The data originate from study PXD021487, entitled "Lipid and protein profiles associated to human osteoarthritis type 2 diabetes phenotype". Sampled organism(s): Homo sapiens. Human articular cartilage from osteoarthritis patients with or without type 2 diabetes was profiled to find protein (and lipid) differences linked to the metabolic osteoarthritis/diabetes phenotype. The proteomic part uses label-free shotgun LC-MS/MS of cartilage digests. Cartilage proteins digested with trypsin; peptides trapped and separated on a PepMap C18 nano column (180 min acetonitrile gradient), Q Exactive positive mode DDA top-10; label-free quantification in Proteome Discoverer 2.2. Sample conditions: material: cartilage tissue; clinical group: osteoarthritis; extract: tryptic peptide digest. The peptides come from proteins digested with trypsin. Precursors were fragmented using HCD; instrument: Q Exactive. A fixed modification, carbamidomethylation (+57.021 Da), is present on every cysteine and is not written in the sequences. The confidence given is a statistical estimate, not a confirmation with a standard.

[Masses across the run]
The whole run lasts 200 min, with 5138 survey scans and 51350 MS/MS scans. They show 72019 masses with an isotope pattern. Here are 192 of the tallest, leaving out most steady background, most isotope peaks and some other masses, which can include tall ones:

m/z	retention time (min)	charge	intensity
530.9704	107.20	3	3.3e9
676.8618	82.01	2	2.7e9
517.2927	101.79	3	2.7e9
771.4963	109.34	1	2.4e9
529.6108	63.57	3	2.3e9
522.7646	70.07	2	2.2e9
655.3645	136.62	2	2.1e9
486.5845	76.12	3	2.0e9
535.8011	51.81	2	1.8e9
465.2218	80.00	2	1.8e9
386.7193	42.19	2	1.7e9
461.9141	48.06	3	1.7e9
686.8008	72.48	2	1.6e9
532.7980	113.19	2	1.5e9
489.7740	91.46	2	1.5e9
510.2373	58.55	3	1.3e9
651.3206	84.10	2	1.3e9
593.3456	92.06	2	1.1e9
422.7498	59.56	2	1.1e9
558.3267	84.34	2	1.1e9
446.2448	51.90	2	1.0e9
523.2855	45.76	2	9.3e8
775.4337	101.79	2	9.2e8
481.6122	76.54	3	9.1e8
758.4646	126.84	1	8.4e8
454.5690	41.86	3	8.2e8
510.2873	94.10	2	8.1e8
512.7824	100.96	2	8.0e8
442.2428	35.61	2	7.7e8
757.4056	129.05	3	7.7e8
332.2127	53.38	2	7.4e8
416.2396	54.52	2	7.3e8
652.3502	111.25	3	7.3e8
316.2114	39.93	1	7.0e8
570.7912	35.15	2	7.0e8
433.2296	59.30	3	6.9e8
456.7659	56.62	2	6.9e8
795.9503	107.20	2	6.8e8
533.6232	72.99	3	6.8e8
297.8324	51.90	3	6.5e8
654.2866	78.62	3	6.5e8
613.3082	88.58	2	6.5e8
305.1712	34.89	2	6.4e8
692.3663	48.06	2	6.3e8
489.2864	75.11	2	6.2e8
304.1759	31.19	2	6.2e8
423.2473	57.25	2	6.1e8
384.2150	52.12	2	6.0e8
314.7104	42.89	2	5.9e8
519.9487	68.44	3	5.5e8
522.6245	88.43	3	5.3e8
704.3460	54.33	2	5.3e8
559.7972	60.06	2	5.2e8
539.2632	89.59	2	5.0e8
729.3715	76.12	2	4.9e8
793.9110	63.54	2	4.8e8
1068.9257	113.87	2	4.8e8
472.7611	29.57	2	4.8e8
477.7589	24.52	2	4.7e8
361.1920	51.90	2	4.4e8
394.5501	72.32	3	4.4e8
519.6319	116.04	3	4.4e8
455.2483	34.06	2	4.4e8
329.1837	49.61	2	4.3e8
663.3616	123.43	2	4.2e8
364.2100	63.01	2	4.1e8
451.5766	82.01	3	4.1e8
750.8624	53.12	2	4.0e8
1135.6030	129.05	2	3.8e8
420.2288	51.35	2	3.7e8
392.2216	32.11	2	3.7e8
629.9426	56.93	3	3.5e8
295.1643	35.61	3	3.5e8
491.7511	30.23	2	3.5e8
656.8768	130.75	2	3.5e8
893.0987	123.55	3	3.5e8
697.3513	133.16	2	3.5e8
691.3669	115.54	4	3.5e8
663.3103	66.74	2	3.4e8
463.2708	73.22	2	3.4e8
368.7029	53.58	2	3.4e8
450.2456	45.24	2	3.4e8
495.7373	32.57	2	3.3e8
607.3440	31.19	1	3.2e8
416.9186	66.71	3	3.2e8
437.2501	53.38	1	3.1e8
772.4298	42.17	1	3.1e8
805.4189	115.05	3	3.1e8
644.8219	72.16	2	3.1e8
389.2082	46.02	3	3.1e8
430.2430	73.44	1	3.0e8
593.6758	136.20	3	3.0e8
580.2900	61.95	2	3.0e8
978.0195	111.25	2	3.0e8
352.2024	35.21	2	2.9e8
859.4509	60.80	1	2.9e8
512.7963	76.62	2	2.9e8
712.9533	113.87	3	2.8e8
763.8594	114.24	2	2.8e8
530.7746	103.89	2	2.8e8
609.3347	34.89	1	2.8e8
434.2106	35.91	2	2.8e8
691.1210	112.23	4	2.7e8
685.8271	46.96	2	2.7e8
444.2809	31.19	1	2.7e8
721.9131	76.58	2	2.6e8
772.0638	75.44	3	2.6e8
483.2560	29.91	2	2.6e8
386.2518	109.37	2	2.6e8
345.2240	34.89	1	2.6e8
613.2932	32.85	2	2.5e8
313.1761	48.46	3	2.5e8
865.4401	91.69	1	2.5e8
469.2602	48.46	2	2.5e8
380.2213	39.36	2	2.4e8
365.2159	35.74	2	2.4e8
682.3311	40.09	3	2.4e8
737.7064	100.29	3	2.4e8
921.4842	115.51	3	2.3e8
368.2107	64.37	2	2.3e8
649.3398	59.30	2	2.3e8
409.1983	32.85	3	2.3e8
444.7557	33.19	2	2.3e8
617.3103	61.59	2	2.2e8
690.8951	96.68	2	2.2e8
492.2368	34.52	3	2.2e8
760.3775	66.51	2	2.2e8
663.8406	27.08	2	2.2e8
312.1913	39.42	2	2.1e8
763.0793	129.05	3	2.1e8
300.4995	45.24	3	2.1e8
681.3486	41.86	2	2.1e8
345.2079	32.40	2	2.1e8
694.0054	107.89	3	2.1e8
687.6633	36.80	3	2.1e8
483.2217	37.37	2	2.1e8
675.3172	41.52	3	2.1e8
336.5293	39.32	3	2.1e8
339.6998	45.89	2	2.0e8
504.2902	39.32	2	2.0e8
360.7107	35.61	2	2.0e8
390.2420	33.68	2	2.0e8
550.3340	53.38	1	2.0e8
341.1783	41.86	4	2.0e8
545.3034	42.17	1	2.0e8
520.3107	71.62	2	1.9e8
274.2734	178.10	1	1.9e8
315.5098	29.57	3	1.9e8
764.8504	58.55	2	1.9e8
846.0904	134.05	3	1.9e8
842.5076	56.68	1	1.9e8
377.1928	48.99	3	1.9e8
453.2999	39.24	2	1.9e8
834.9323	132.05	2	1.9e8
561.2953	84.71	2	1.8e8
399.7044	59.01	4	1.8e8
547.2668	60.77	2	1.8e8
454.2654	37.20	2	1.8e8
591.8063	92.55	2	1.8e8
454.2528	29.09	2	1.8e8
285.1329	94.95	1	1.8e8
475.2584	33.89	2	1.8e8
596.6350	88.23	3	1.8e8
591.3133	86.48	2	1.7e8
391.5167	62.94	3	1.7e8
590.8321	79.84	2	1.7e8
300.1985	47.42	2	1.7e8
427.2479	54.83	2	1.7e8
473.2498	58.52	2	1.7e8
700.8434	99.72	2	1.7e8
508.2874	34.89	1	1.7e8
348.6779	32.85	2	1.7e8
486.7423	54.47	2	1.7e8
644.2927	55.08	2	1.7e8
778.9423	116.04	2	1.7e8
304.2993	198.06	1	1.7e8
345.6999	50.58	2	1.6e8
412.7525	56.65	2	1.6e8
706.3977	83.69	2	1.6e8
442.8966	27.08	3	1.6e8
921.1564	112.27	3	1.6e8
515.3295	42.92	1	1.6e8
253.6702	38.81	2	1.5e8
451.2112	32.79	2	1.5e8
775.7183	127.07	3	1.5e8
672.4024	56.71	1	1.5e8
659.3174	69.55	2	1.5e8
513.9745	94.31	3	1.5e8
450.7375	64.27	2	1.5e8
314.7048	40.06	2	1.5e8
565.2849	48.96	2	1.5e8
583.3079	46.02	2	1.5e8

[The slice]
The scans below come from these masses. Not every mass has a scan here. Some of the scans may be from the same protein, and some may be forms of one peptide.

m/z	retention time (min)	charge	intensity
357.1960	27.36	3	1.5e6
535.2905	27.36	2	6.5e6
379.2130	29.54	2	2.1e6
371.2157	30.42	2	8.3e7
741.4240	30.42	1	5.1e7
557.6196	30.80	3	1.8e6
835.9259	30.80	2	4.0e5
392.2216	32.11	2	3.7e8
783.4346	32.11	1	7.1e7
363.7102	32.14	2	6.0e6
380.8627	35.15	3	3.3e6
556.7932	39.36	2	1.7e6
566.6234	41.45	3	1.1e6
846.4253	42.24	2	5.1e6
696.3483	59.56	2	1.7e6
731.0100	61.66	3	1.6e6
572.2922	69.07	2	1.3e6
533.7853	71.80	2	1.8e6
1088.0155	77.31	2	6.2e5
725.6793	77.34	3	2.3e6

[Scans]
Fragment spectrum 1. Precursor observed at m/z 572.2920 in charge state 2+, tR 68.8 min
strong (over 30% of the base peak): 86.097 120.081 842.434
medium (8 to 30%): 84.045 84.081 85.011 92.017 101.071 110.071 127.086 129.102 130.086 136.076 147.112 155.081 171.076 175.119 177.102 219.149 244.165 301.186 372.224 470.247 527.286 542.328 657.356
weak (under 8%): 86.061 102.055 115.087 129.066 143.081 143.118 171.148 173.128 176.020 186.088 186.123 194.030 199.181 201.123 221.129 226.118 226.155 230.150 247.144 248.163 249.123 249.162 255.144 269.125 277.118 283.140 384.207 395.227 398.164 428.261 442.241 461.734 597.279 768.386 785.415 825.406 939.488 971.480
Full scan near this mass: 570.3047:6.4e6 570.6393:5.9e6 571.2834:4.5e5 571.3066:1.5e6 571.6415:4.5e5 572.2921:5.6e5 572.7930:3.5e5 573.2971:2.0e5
First choice: GFPGQDGLAGPK (very high, 99%)
Source protein: Collagen alpha-1(II) chain (COL2A1, P02458)
Peak assignments:
- y1+, 147.112
- y2+, 244.165
- y3+, 301.186
- y4+, 372.224
- y6+, 542.328
- y7+, 657.356
- y8+, 785.415
- y9+, 842.434
- y10+, 939.488
- y10++, 470.247
- y1-H2O+, 129.102
- y1-NH3+, 130.086
- y2-H2O+, 226.155
- y8-NH3+, 768.386
- y8-H2O++, 384.207
- y9-NH3+, 825.406
- y10-NH3++, 461.734
- a2+, 177.102
- internal-PG-CO, 127.086
- internal-AG, 129.066
- internal-PG, 155.081
- internal-GQ, 186.088
- internal-AGP, 226.118
- internal-PGQ, 283.140
- internal-PGQD, 398.164
- imm(Q-NH3), 84.045
- imm(K-NH3), 84.081
- imm(L/I), 86.097
- imm(Q), 101.071
- imm(F), 120.081

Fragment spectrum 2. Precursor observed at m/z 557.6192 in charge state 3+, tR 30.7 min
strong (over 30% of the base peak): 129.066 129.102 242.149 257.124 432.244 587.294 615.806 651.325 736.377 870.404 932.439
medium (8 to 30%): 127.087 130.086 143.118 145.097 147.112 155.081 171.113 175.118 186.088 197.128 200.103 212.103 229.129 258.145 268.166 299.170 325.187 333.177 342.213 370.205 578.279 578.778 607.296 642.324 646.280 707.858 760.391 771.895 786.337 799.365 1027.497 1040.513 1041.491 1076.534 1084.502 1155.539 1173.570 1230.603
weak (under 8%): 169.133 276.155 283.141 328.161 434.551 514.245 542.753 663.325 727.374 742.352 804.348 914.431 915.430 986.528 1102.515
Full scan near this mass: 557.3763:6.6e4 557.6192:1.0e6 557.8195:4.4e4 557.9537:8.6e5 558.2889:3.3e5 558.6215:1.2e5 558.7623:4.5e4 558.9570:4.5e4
First choice: GAAGIAGP(ox)KGDRGDVGEK (moderate, 65%)
Source protein: Collagen alpha-1(II) chain (COL2A1, P02458), if the peptide is right
Peak assignments:
- y1+, 147.112
- y2+, 276.155
- y3+, 333.177
- y4+, 432.244
- y7+, 760.391
- y9+, 932.439
- y11++, 587.294
- y12+, 1230.603
- y12++, 615.806
- y13++, 651.325
- y15++, 736.377
- y16++, 771.895
- b2+, 129.066
- b3+, 200.103
- b4+, 257.124
- b5+, 370.205
- y1-H2O+, 129.102
- y1-NH3+, 130.086
- y2-H2O+, 258.145
- y9-H2O+, 914.431
- y11-NH3++, 578.778
- y12-NH3++, 607.296
- y13-H2O++, 642.324
- y15-H2O++, 727.374
- a4+, 229.129
- a5+, 342.213
- internal-GI-CO, 143.118
- internal-GI, 171.113
- internal-P(ox)K, 242.149
- internal-GP(ox)K, 299.170

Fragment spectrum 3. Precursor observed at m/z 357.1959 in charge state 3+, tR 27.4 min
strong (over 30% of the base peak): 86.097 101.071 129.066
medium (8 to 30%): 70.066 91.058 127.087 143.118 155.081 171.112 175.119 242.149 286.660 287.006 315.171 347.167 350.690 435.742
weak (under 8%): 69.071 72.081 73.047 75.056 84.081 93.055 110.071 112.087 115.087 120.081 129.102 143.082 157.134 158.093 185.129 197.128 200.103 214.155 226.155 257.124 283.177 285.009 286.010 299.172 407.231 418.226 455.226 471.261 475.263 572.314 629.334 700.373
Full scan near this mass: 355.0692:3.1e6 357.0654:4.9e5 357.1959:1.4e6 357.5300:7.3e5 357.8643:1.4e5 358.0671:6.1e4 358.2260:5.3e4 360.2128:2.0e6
First choice: GAAGIAGPKGDR (very high, 99%)
Source protein: Collagen alpha-1(II) chain (COL2A1, P02458)
Peak assignments:
- y1+, 175.119
- y3+, 347.167
- y4+, 475.263
- y5+, 572.314
- y5++, 286.660
- y6+, 629.334
- y6++, 315.171
- y7+, 700.373
- y7++, 350.690
- y8++, 407.231
- y9++, 435.742
- y10++, 471.261
- b2+, 129.066
- b3+, 200.103
- b4+, 257.124
- y1-NH3+, 158.093
- a2+, 101.071
- internal-AA-CO, 115.087
- internal-GP-CO, 127.087
- internal-AA, 143.082
- internal-GI-CO, 143.118
- internal-GP, 155.081
- internal-IA-CO, 157.134
- internal-GI, 171.112
- internal-IA, 185.129
- internal-PK, 226.155
- internal-AGI, 242.149
- internal-GPK, 283.177
- internal-GIAG, 299.172
- imm(P), 70.066
- imm(K-NH3), 84.081
- imm(L/I), 86.097
- imm(R-NH3), 112.087

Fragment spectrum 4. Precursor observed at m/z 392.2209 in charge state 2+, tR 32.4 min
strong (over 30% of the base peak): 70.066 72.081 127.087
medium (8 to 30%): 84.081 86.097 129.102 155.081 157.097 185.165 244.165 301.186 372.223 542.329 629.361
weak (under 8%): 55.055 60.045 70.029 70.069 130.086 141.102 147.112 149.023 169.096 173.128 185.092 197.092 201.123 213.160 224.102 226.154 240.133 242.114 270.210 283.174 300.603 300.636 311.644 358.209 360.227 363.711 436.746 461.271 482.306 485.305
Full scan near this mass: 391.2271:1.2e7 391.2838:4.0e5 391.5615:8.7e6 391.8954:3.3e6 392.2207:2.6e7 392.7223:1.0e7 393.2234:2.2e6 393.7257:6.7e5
First choice: GPSGLAGPK (very high, 99%)
Source protein: Collagen alpha-1(II) chain (COL2A1, P02458)
Peak assignments:
- y1+, 147.112
- y2+, 244.165
- y3+, 301.186
- y4+, 372.223
- y5+, 485.305
- y6+, 542.329
- y7+, 629.361
- y8++, 363.711
- b2+, 155.081
- b3+, 242.114
- y1-H2O+, 129.102
- y1-NH3+, 130.086
- y2-H2O+, 226.154
- y3-H2O+, 283.174
- b3-H2O+, 224.102
- a2+, 127.087
- internal-PS-CO, 157.097
- internal-PS, 185.092
- imm(S), 60.045
- imm(P), 70.066
- imm(K-NH3), 84.081
- imm(L/I), 86.097

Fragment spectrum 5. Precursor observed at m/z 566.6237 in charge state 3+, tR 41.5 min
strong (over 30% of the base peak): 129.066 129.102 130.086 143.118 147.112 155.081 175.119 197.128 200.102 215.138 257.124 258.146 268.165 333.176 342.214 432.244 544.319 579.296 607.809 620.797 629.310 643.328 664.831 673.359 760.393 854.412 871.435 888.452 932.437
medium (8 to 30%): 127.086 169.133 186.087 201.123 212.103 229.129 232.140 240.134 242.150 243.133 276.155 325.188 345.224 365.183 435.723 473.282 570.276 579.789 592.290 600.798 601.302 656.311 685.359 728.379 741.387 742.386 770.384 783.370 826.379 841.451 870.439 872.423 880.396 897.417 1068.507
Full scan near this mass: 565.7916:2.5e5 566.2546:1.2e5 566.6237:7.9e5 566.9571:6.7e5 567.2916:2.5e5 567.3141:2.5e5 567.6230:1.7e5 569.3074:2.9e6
Against scan 3, this peptide measures about 628.28 Da heavier. Recurring here: scan 3's b2+, b3+ and b4+. Shifted by that mass, divided by the ion's charge: scan 3's y5++ to 600.798 (y11++ here), y6++ to 629.310 (y12++ here), y7++ to 664.831 (y13++ here).
First choice: GAAGIAGPK(carb)GDRGDVGEK (moderate, 80%)
Source protein: Collagen alpha-1(II) chain (COL2A1, P02458), if the peptide is right
Peak assignments:
- y1+, 147.112
- y2+, 276.155
- y3+, 333.176
- y4+, 432.244
- y7+, 760.393
- y9+, 932.437
- y11++, 600.798
- y12++, 629.310
- y13++, 664.831
- b2+, 129.066
- b3+, 200.102
- b4+, 257.124
- y1-H2O+, 129.102
- y1-NH3+, 130.086
- y2-H2O+, 258.146
- y7-H2O+, 742.386
- y11-NH3++, 592.290
- y12-NH3++, 620.797
- y13-NH3++, 656.311
- a4+, 229.129
- internal-AGI, 242.150
- y11++ isotope, 601.302

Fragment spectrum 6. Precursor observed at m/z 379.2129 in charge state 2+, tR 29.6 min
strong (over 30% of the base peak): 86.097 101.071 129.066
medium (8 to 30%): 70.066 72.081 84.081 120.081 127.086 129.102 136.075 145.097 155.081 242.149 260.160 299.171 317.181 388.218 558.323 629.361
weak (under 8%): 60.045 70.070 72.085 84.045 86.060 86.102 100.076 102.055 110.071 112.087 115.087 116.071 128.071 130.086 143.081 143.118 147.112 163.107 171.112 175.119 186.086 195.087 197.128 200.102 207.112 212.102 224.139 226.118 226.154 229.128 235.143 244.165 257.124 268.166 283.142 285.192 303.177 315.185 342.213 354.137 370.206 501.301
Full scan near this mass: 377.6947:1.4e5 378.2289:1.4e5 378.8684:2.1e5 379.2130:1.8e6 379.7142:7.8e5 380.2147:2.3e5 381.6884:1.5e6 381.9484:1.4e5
Relative to scan 3, the neutral mass is about 312.15 Da lighter. Shared peaks include scan 3's b2+, b3+ and b4+. Shifted by that mass, divided by the ion's charge: that scan's y5+ to 260.160 (y2+ here), y6+ to 317.181 (y3+ here), y7+ to 388.218 (y4+ here), y10++ to 315.185 (y7++ here).
First choice: GAAGIAGP(ox)K (moderate, 75%)
Source protein: Collagen alpha-1(II) chain (COL2A1, P02458), if the peptide is right
Peak assignments:
- y1+, 147.112
- y2+, 260.160
- y3+, 317.181
- y4+, 388.218
- y5+, 501.301
- y6+, 558.323
- y7+, 629.361
- y7++, 315.185
- b2+, 129.066
- b3+, 200.102
- b4+, 257.124
- b5+, 370.206
- y1-H2O+, 129.102
- y1-NH3+, 130.086
- y2-H2O+, 242.149
- y3-H2O+, 299.171
- a2+, 101.071
- a4+, 229.128
- a5+, 342.213
- internal-AA-CO, 115.087
- internal-AA, 143.081
- internal-GI-CO, 143.118
- internal-GI, 171.112
- imm(P), 70.066
- imm(K-NH3), 84.081
- imm(L/I), 86.097

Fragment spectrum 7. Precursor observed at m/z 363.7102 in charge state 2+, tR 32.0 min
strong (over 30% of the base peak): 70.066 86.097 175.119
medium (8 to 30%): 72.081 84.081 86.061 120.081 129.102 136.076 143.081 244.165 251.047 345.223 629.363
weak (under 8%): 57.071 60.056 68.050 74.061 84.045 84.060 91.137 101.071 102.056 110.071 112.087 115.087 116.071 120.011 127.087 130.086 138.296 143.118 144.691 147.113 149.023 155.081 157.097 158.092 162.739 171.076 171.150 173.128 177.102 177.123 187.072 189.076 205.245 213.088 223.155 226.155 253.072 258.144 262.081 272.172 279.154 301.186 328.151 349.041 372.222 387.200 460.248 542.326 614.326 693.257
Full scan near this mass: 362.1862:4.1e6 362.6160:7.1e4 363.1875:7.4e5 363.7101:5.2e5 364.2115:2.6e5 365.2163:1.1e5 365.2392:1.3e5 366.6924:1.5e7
Against scan 4, this peptide measures about 57.02 Da lighter. The two peak together, so the shorter may have broken off the longer in the ion source. Recurring here: scan 4's y1+, y2+, y3+, y4+, y6+ and y7+.
First choice: PSGLAGPK (high, 90%)
Source protein: Collagen alpha-1(II) chain (COL2A1, P02458)
Peak assignments:
- y1+, 147.113
- y2+, 244.165
- y3+, 301.186
- y4+, 372.222
- y6+, 542.326
- y7+, 629.363
- y1-H2O+, 129.102
- y1-NH3+, 130.086
- y2-H2O+, 226.155
- a2+, 157.097
- internal-SGL, 258.144
- imm(P), 70.066
- imm(K-NH3), 84.081
- imm(L/I), 86.097

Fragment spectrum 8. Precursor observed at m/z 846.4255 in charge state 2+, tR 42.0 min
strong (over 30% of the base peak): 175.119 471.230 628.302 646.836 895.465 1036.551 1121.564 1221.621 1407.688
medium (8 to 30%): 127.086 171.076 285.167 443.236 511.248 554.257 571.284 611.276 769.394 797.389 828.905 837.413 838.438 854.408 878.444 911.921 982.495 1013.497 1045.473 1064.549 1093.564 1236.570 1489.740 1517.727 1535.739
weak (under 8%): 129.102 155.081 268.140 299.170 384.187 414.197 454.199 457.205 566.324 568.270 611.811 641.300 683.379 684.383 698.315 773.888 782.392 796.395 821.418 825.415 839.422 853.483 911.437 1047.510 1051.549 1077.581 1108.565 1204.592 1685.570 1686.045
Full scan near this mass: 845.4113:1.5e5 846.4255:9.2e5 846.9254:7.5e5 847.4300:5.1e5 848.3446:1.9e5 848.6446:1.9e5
First choice: GARGEP(ox)GGVGPIGPP(ox)GER (moderate, 75%)
Source protein: Collagen alpha-1(II) chain (COL2A1, P02458), if the peptide is right
Peak assignments:
- y1+, 175.119
- y5+, 571.284
- y6+, 628.302
- y8+, 838.438
- y9+, 895.465
- y11+, 1051.549
- y12+, 1108.565
- y13+, 1221.621
- y15+, 1407.688
- y16++, 782.392
- b3+, 285.167
- b5+, 471.230
- b7+, 641.300
- b8+, 698.315
- b9+, 797.389
- b10+, 854.408
- b12+, 1064.549
- b13+, 1121.564
- b17+, 1517.727
- y4-NH3+, 457.205
- y5-NH3+, 554.257
- y6-NH3+, 611.276
- y8-NH3+, 821.418
- y9-NH3+, 878.444
- y13-NH3+, 1204.592
- y16-NH3++, 773.888
- b3-NH3+, 268.140
- b5-NH3+, 454.199
- b12-NH3+, 1047.510
- a5+, 443.236
- a9+, 769.394
- a12+, 1036.551
- a17+, 1489.740
- parent-H2O++, 837.413
- internal-GP-CO, 127.086
- internal-GP, 155.081
- internal-P(ox)G, 171.076
- internal-P(ox)GGVG, 384.187

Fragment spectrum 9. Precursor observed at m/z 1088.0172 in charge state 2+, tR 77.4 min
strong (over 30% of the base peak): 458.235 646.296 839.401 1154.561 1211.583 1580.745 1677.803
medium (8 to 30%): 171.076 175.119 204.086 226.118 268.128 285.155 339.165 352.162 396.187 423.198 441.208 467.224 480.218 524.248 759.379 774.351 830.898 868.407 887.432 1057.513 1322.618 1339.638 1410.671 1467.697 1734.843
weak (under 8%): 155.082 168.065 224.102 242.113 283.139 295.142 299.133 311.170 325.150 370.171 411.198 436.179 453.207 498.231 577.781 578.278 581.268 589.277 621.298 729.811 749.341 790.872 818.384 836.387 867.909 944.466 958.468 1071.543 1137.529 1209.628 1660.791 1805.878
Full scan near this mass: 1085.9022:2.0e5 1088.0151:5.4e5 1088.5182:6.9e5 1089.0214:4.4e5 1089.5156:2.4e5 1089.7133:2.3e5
First choice: GASGPAGPP(ox)GAQGPP(ox)GLQGMPGER (high, 90%)
Source protein: Collagen alpha-1(II) chain (COL2A1, P02458)
Peak assignments:
- y1+, 175.119
- y4+, 458.235
- y5+, 589.277
- y6+, 646.296
- y7+, 774.351
- y8+, 887.432
- y9+, 944.466
- y10+, 1057.513
- y11+, 1154.561
- y12+, 1211.583
- y13+, 1339.638
- y14+, 1410.671
- y15+, 1467.697
- y16+, 1580.745
- y16++, 790.872
- y17+, 1677.803
- y17++, 839.401
- y18++, 867.909
- b5+, 370.171
- b6+, 441.208
- b7+, 498.231
- b11+, 836.387
- y11-NH3+, 1137.529
- y13-NH3+, 1322.618
- y17-NH3++, 830.898
- b5-H2O+, 352.162
- b6-H2O+, 423.198
- b7-H2O+, 480.218
- b11-H2O+, 818.384
- internal-GP, 155.082
- internal-P(ox)G, 171.076
- internal-SGP-H2O, 224.102
- internal-GPA, 226.118
- internal-SGP, 242.113
- internal-GPP(ox), 268.128
- internal-QGP, 283.139
- internal-GPP(ox)G, 325.150
- internal-AGPP(ox), 339.165
- internal-QGPP(ox), 396.187
- internal-PP(ox)GAQ, 467.224
- internal-PP(ox)GAQG, 524.248
- y18++ isotope, 868.407

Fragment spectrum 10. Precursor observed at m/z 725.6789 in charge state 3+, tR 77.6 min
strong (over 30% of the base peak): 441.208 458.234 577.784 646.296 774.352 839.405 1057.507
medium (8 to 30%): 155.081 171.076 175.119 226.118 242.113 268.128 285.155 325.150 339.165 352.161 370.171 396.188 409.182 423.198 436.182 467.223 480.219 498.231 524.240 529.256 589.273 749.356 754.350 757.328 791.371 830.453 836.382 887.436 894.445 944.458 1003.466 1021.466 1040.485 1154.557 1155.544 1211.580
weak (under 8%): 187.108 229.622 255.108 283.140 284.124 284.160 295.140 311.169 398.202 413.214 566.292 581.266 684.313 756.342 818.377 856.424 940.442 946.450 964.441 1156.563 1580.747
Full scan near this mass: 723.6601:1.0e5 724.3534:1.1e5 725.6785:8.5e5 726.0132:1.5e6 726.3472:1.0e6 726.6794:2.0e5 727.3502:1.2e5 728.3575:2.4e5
The same neutral mass as scan 9, at another charge and at about the same time. Recurring here: that scan's y7+, y8+, y9+, y10+, y11+, y12+, y16+ and y17++.
First choice: GASGPAGPP(ox)GAQGPP(ox)GLQGMPGER (low, 60%)
Source protein: Collagen alpha-1(II) chain (COL2A1, P02458), if the peptide is right
Peak assignments:
- y1+, 175.119
- y4+, 458.234
- y4++, 229.622
- y5+, 589.273
- y5++, 295.140
- y6+, 646.296
- y7+, 774.352
- y8+, 887.436
- y9+, 944.458
- y10+, 1057.507
- y10++, 529.256
- y11+, 1154.557
- y11++, 577.784
- y12+, 1211.580
- y16+, 1580.747
- y17++, 839.405
- b5+, 370.171
- b6+, 441.208
- b7+, 498.231
- b11+, 836.382
- b12+, 964.441
- b13+, 1021.466
- y7-H2O+, 756.342
- y7-NH3+, 757.328
- y10-NH3+, 1040.485
- b4-H2O+, 255.108
- b5-H2O+, 352.161
- b6-H2O+, 423.198
- b7-H2O+, 480.219
- b11-H2O+, 818.377
- b13-H2O+, 1003.466
- a6+, 413.214
- internal-GP, 155.081
- internal-P(ox)G, 171.076
- internal-GPA, 226.118
- internal-SGP, 242.113
- internal-GPP(ox), 268.128
- internal-QGP, 283.140
- internal-PGE, 284.124
- internal-P(ox)GL, 284.160
- internal-GPP(ox)G, 325.150
- internal-AGPP(ox), 339.165
- internal-QGPP(ox), 396.188
- internal-PP(ox)GAQ, 467.223
- internal-PP(ox)GLQG, 566.292

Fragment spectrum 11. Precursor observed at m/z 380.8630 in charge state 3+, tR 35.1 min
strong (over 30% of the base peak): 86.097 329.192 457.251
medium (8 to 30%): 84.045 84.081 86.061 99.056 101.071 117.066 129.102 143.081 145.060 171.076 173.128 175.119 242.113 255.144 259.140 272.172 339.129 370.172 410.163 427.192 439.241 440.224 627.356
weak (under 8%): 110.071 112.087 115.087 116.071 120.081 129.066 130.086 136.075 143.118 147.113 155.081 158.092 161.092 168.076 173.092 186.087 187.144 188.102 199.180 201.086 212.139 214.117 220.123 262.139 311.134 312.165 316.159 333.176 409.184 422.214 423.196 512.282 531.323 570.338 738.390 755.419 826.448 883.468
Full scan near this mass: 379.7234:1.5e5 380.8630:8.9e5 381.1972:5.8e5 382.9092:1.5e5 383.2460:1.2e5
First choice: GSP(ox)GAQGLQGPR (moderate, 75%)
Source protein: Collagen alpha-1(II) chain (COL2A1, P02458), if the peptide is right
Peak assignments:
- y1+, 175.119
- y2+, 272.172
- y3+, 329.192
- y4+, 457.251
- y5+, 570.338
- y6+, 627.356
- y7+, 755.419
- y8+, 826.448
- y9+, 883.468
- b2+, 145.060
- y1-NH3+, 158.092
- y2-NH3+, 255.144
- y3-NH3+, 312.165
- y4-H2O+, 439.241
- y4-NH3+, 440.224
- y7-NH3+, 738.390
- a2+, 117.066
- internal-GA, 129.066
- internal-P(ox)G-CO, 143.081
- internal-GP, 155.081
- internal-P(ox)G, 171.076
- internal-SP(ox)-CO, 173.092
- internal-QG, 186.087
- internal-SP(ox), 201.086
- internal-P(ox)GA, 242.113
- internal-P(ox)GAQ, 370.172
- internal-P(ox)GAQG, 427.192
- imm(Q-NH3), 84.045
- imm(L/I), 86.097
- imm(Q), 101.071
- imm(R-NH3), 112.087

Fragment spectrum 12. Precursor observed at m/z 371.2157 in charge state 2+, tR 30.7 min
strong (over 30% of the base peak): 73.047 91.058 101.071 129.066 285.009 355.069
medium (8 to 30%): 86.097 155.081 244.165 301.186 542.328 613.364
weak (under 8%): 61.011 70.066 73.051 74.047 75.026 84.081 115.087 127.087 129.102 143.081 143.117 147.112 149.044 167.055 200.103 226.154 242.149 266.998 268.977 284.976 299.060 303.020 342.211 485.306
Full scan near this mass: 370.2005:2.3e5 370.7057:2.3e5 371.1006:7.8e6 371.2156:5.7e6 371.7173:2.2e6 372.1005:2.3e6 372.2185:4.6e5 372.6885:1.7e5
Relative to scan 3, this peptide measures about 328.15 Da lighter. Shared peaks include scan 3's b2+ and b3+. Shifted by that mass: that scan's y4+ to 147.112 (y1+ here), y5+ to 244.165 (y2+ here), y6+ to 301.186 (y3+ here).
First choice: GAAGIAGPK (very high, 99%)
Source protein: Collagen alpha-1(II) chain (COL2A1, P02458)
Peak assignments:
- y1+, 147.112
- y2+, 244.165
- y3+, 301.186
- y5+, 485.306
- y6+, 542.328
- y7+, 613.364
- b2+, 129.066
- b3+, 200.103
- y1-H2O+, 129.102
- y2-H2O+, 226.154
- a2+, 101.071
- internal-AGI, 242.149
- imm(P), 70.066
- imm(K-NH3), 84.081
- imm(L/I), 86.097

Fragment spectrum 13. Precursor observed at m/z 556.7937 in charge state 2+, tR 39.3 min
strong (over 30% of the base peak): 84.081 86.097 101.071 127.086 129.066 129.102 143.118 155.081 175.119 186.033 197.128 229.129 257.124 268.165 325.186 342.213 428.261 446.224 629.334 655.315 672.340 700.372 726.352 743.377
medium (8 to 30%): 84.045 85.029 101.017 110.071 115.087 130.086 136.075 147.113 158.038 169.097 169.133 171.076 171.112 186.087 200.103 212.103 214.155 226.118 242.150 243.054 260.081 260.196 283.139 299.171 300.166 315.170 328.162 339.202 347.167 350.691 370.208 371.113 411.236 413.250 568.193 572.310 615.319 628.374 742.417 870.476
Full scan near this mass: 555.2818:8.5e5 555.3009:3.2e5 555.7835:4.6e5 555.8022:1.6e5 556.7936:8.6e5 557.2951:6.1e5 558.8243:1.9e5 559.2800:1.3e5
Compared with scan 3, this peptide measures about 43.01 Da heavier. The peaks in common include scan 3's b2+, b3+, b4+, y1+ and y3+. Shifted by that mass: that scan's y5+ to 615.319, y6+ to 672.340, y7+ to 743.377.
First choice: GAAGIAGPK(carb)GDR (high, 90%)
Source protein: Collagen alpha-1(II) chain (COL2A1, P02458)
Peak assignments:
- y1+, 175.119
- y3+, 347.167
- y5+, 615.319
- y6+, 672.340
- y7+, 743.377
- b2+, 129.066
- b3+, 200.103
- b4+, 257.124
- b5+, 370.208
- y6-NH3+, 655.315
- y6-NH3++, 328.162
- y7-NH3+, 726.352
- a2+, 101.071
- a4+, 229.129
- a5+, 342.213
- internal-AGP, 226.118
- internal-AGI, 242.150
- internal-GIAG, 299.171
- internal-IAGP, 339.202
- imm(L/I), 86.097

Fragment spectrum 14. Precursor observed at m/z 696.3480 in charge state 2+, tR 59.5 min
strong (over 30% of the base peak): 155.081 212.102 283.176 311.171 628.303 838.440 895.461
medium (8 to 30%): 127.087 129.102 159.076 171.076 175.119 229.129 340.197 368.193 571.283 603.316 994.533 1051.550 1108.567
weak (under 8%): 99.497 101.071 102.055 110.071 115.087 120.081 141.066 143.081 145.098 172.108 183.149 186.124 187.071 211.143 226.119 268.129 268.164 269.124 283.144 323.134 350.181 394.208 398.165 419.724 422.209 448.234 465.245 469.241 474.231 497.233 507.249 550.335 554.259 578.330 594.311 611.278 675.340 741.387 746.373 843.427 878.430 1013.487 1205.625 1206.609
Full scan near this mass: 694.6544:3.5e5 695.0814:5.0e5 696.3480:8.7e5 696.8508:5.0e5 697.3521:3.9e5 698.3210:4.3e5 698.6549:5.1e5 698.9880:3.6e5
First choice: GEPGGVGPIGPP(ox)GER (moderate, 70%)
Source protein: Collagen alpha-1(II) chain (COL2A1, P02458), if the peptide is right
Peak assignments:
- y1+, 175.119
- y4+, 474.231
- y5+, 571.283
- y6+, 628.303
- y7+, 741.387
- y8+, 838.440
- y8++, 419.724
- y9+, 895.461
- y9++, 448.234
- y10+, 994.533
- y11+, 1051.550
- y12+, 1108.567
- y13+, 1205.625
- y13++, 603.316
- b2+, 187.071
- b5+, 398.165
- b6+, 497.233
- b7+, 554.259
- y6-NH3+, 611.278
- y9-NH3+, 878.430
- y13-H2O++, 594.311
- b4-H2O+, 323.134
- a2+, 159.076
- a6+, 469.241
- internal-PG-CO, 127.087
- internal-P(ox)G-CO, 143.081
- internal-PG, 155.081
- internal-P(ox)G, 171.076
- internal-PI-CO, 183.149
- internal-PI, 211.143
- internal-PGG, 212.102
- internal-GPP(ox), 268.129
- internal-GPI, 268.164
- internal-PGGV, 311.171
- internal-PGGVG, 368.193
- internal-PGGVGP, 465.245
- imm(E), 102.055

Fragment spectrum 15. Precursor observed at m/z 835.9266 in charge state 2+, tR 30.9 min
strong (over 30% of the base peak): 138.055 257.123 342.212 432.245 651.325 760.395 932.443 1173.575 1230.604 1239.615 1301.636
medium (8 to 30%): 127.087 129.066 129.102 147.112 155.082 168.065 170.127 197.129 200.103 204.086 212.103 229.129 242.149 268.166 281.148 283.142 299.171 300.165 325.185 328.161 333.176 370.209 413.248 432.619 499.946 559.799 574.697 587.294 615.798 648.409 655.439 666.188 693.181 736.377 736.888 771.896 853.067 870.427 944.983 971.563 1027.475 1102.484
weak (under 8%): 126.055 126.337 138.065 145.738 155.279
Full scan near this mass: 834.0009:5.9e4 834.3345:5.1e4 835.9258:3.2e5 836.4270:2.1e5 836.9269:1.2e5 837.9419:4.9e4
Relative to scan 3, the neutral mass is about 601.27 Da heavier. The peaks in common include scan 3's b2+, b3+ and b4+. Moved by the same mass, divided by the ion's charge: that scan's y5+ to 1173.575 (y11+ here), y5++ to 587.294 (y11++ here), y6+ to 1230.604 (y12+ here), y6++ to 615.798 (y12++ here), y7+ to 1301.636 (y13+ here).
First choice: GAAGIAGP(ox)KGDRGDVGEK (moderate, 70%)
Source protein: Collagen alpha-1(II) chain (COL2A1, P02458), if the peptide is right
Peak assignments:
- y1+, 147.112
- y3+, 333.176
- y4+, 432.245
- y7+, 760.395
- y9+, 932.443
- y11+, 1173.575
- y11++, 587.294
- y12+, 1230.604
- y12++, 615.798
- y13+, 1301.636
- y13++, 651.325
- y15++, 736.377
- y16++, 771.896
- b2+, 129.066
- b3+, 200.103
- b4+, 257.123
- b5+, 370.209
- b14+, 1239.615
- y1-H2O+, 129.102
- a4+, 229.129
- a5+, 342.212
- internal-P(ox)K, 242.149
- internal-GP(ox)K, 299.171

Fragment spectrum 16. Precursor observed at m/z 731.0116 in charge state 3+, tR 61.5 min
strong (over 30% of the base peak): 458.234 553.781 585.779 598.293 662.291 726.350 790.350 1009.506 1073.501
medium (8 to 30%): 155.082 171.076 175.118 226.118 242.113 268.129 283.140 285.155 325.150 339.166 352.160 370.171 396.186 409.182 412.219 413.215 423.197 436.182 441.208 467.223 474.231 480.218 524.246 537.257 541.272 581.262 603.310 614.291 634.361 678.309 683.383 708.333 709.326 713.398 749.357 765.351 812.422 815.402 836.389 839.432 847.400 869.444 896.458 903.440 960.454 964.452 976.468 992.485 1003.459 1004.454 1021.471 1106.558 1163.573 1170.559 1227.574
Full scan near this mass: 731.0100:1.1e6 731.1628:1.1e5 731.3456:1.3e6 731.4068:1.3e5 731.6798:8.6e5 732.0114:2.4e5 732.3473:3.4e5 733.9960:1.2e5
First choice: GASGPAGPP(ox)GAQGPP(ox)GLQGM(ox)PGER (low, 45%) / GASGPAGPP(ox)GAQGPP(ox)GLQGMP(ox)GER (very low, 20%)
Source protein: Collagen alpha-1(II) chain (COL2A1, P02458), if the peptide is right
Peak assignments (best match):
- y1+, 175.118
- y4+, 458.234
- y6+, 662.291
- y7+, 790.350
- y8+, 903.440
- y9+, 960.454
- y10+, 1073.501
- y10++, 537.257
- y11+, 1170.559
- y11++, 585.779
- y12+, 1227.574
- y12++, 614.291
- y17++, 847.400
- b5+, 370.171
- b6+, 441.208
- b9+, 708.333
- b10+, 765.351
- b11+, 836.389
- b12+, 964.452
- b13+, 1021.471
- y5-CH4SO+, 541.272
- y6-CH4SO+, 598.293
- y7-CH4SO+, 726.350
- y8-CH4SO+, 839.432
- y9-CH4SO+, 896.458
- y10-CH4SO+, 1009.506
- y11-CH4SO+, 1106.558
- y11-CH4SO++, 553.781
- y12-CH4SO+, 1163.573
- y17-CH4SO++, 815.402
- b5-H2O+, 352.160
- b6-H2O+, 423.197
- b7-H2O+, 480.218
- b13-H2O+, 1003.459
- a6+, 413.215
- internal-GP, 155.082
- internal-P(ox)G, 171.076
- internal-GPA, 226.118
- internal-SGP, 242.113
- internal-GPP(ox), 268.129
- internal-QGP, 283.140
- internal-GPP(ox)G, 325.150
- internal-AGPP(ox), 339.166
- internal-QGPP(ox), 396.186
- internal-P(ox)GLQ, 412.219
- internal-PP(ox)GAQ, 467.223
- internal-PP(ox)GAQG, 524.246
- b13-H2O+ isotope, 1004.454

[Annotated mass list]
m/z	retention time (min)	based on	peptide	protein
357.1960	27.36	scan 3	GAAGIAGPKGDR	COL2A1
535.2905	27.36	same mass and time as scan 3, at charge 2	GAAGIAGPKGDR	COL2A1
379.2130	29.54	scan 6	GAAGIAGP(ox)K (uncertain)	COL2A1, if the peptide is right
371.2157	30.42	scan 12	GAAGIAGPK	COL2A1
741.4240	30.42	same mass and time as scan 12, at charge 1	GAAGIAGPK	COL2A1
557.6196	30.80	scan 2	GAAGIAGP(ox)KGDRGDVGEK (uncertain)	COL2A1, if the peptide is right
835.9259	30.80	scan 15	GAAGIAGP(ox)KGDRGDVGEK (uncertain)	COL2A1, if the peptide is right
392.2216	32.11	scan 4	GPSGLAGPK	COL2A1
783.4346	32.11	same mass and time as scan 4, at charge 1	GPSGLAGPK	COL2A1
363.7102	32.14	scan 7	PSGLAGPK	COL2A1
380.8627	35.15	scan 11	GSP(ox)GAQGLQGPR (uncertain)	COL2A1, if the peptide is right
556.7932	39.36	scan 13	GAAGIAGPK(carb)GDR	COL2A1
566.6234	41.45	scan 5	GAAGIAGPK(carb)GDRGDVGEK (uncertain)	COL2A1, if the peptide is right
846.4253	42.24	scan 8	GARGEP(ox)GGVGPIGPP(ox)GER (uncertain)	COL2A1, if the peptide is right
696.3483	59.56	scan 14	GEPGGVGPIGPP(ox)GER (uncertain)	COL2A1, if the peptide is right
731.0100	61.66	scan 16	GASGPAGPP(ox)GAQGPP(ox)GLQGM(ox)PGER (only a guess)	COL2A1, if the peptide is right
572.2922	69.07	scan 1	GFPGQDGLAGPK	COL2A1
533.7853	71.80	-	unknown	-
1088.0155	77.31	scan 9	GASGPAGPP(ox)GAQGPP(ox)GLQGMPGER	COL2A1
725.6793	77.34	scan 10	GASGPAGPP(ox)GAQGPP(ox)GLQGMPGER (uncertain)	COL2A1, if the peptide is right

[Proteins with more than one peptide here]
- Scans 1, 3, 4, 7, 9, 12 and 13: 6 peptides of Collagen alpha-1(II) chain (COL2A1, P02458). These scans cover residues 516-527, 534-542 and 732-767 of its 1487 residues. Scans 2, 5, 6, 8, 10, 11, 14, 15 and 16 may belong here too.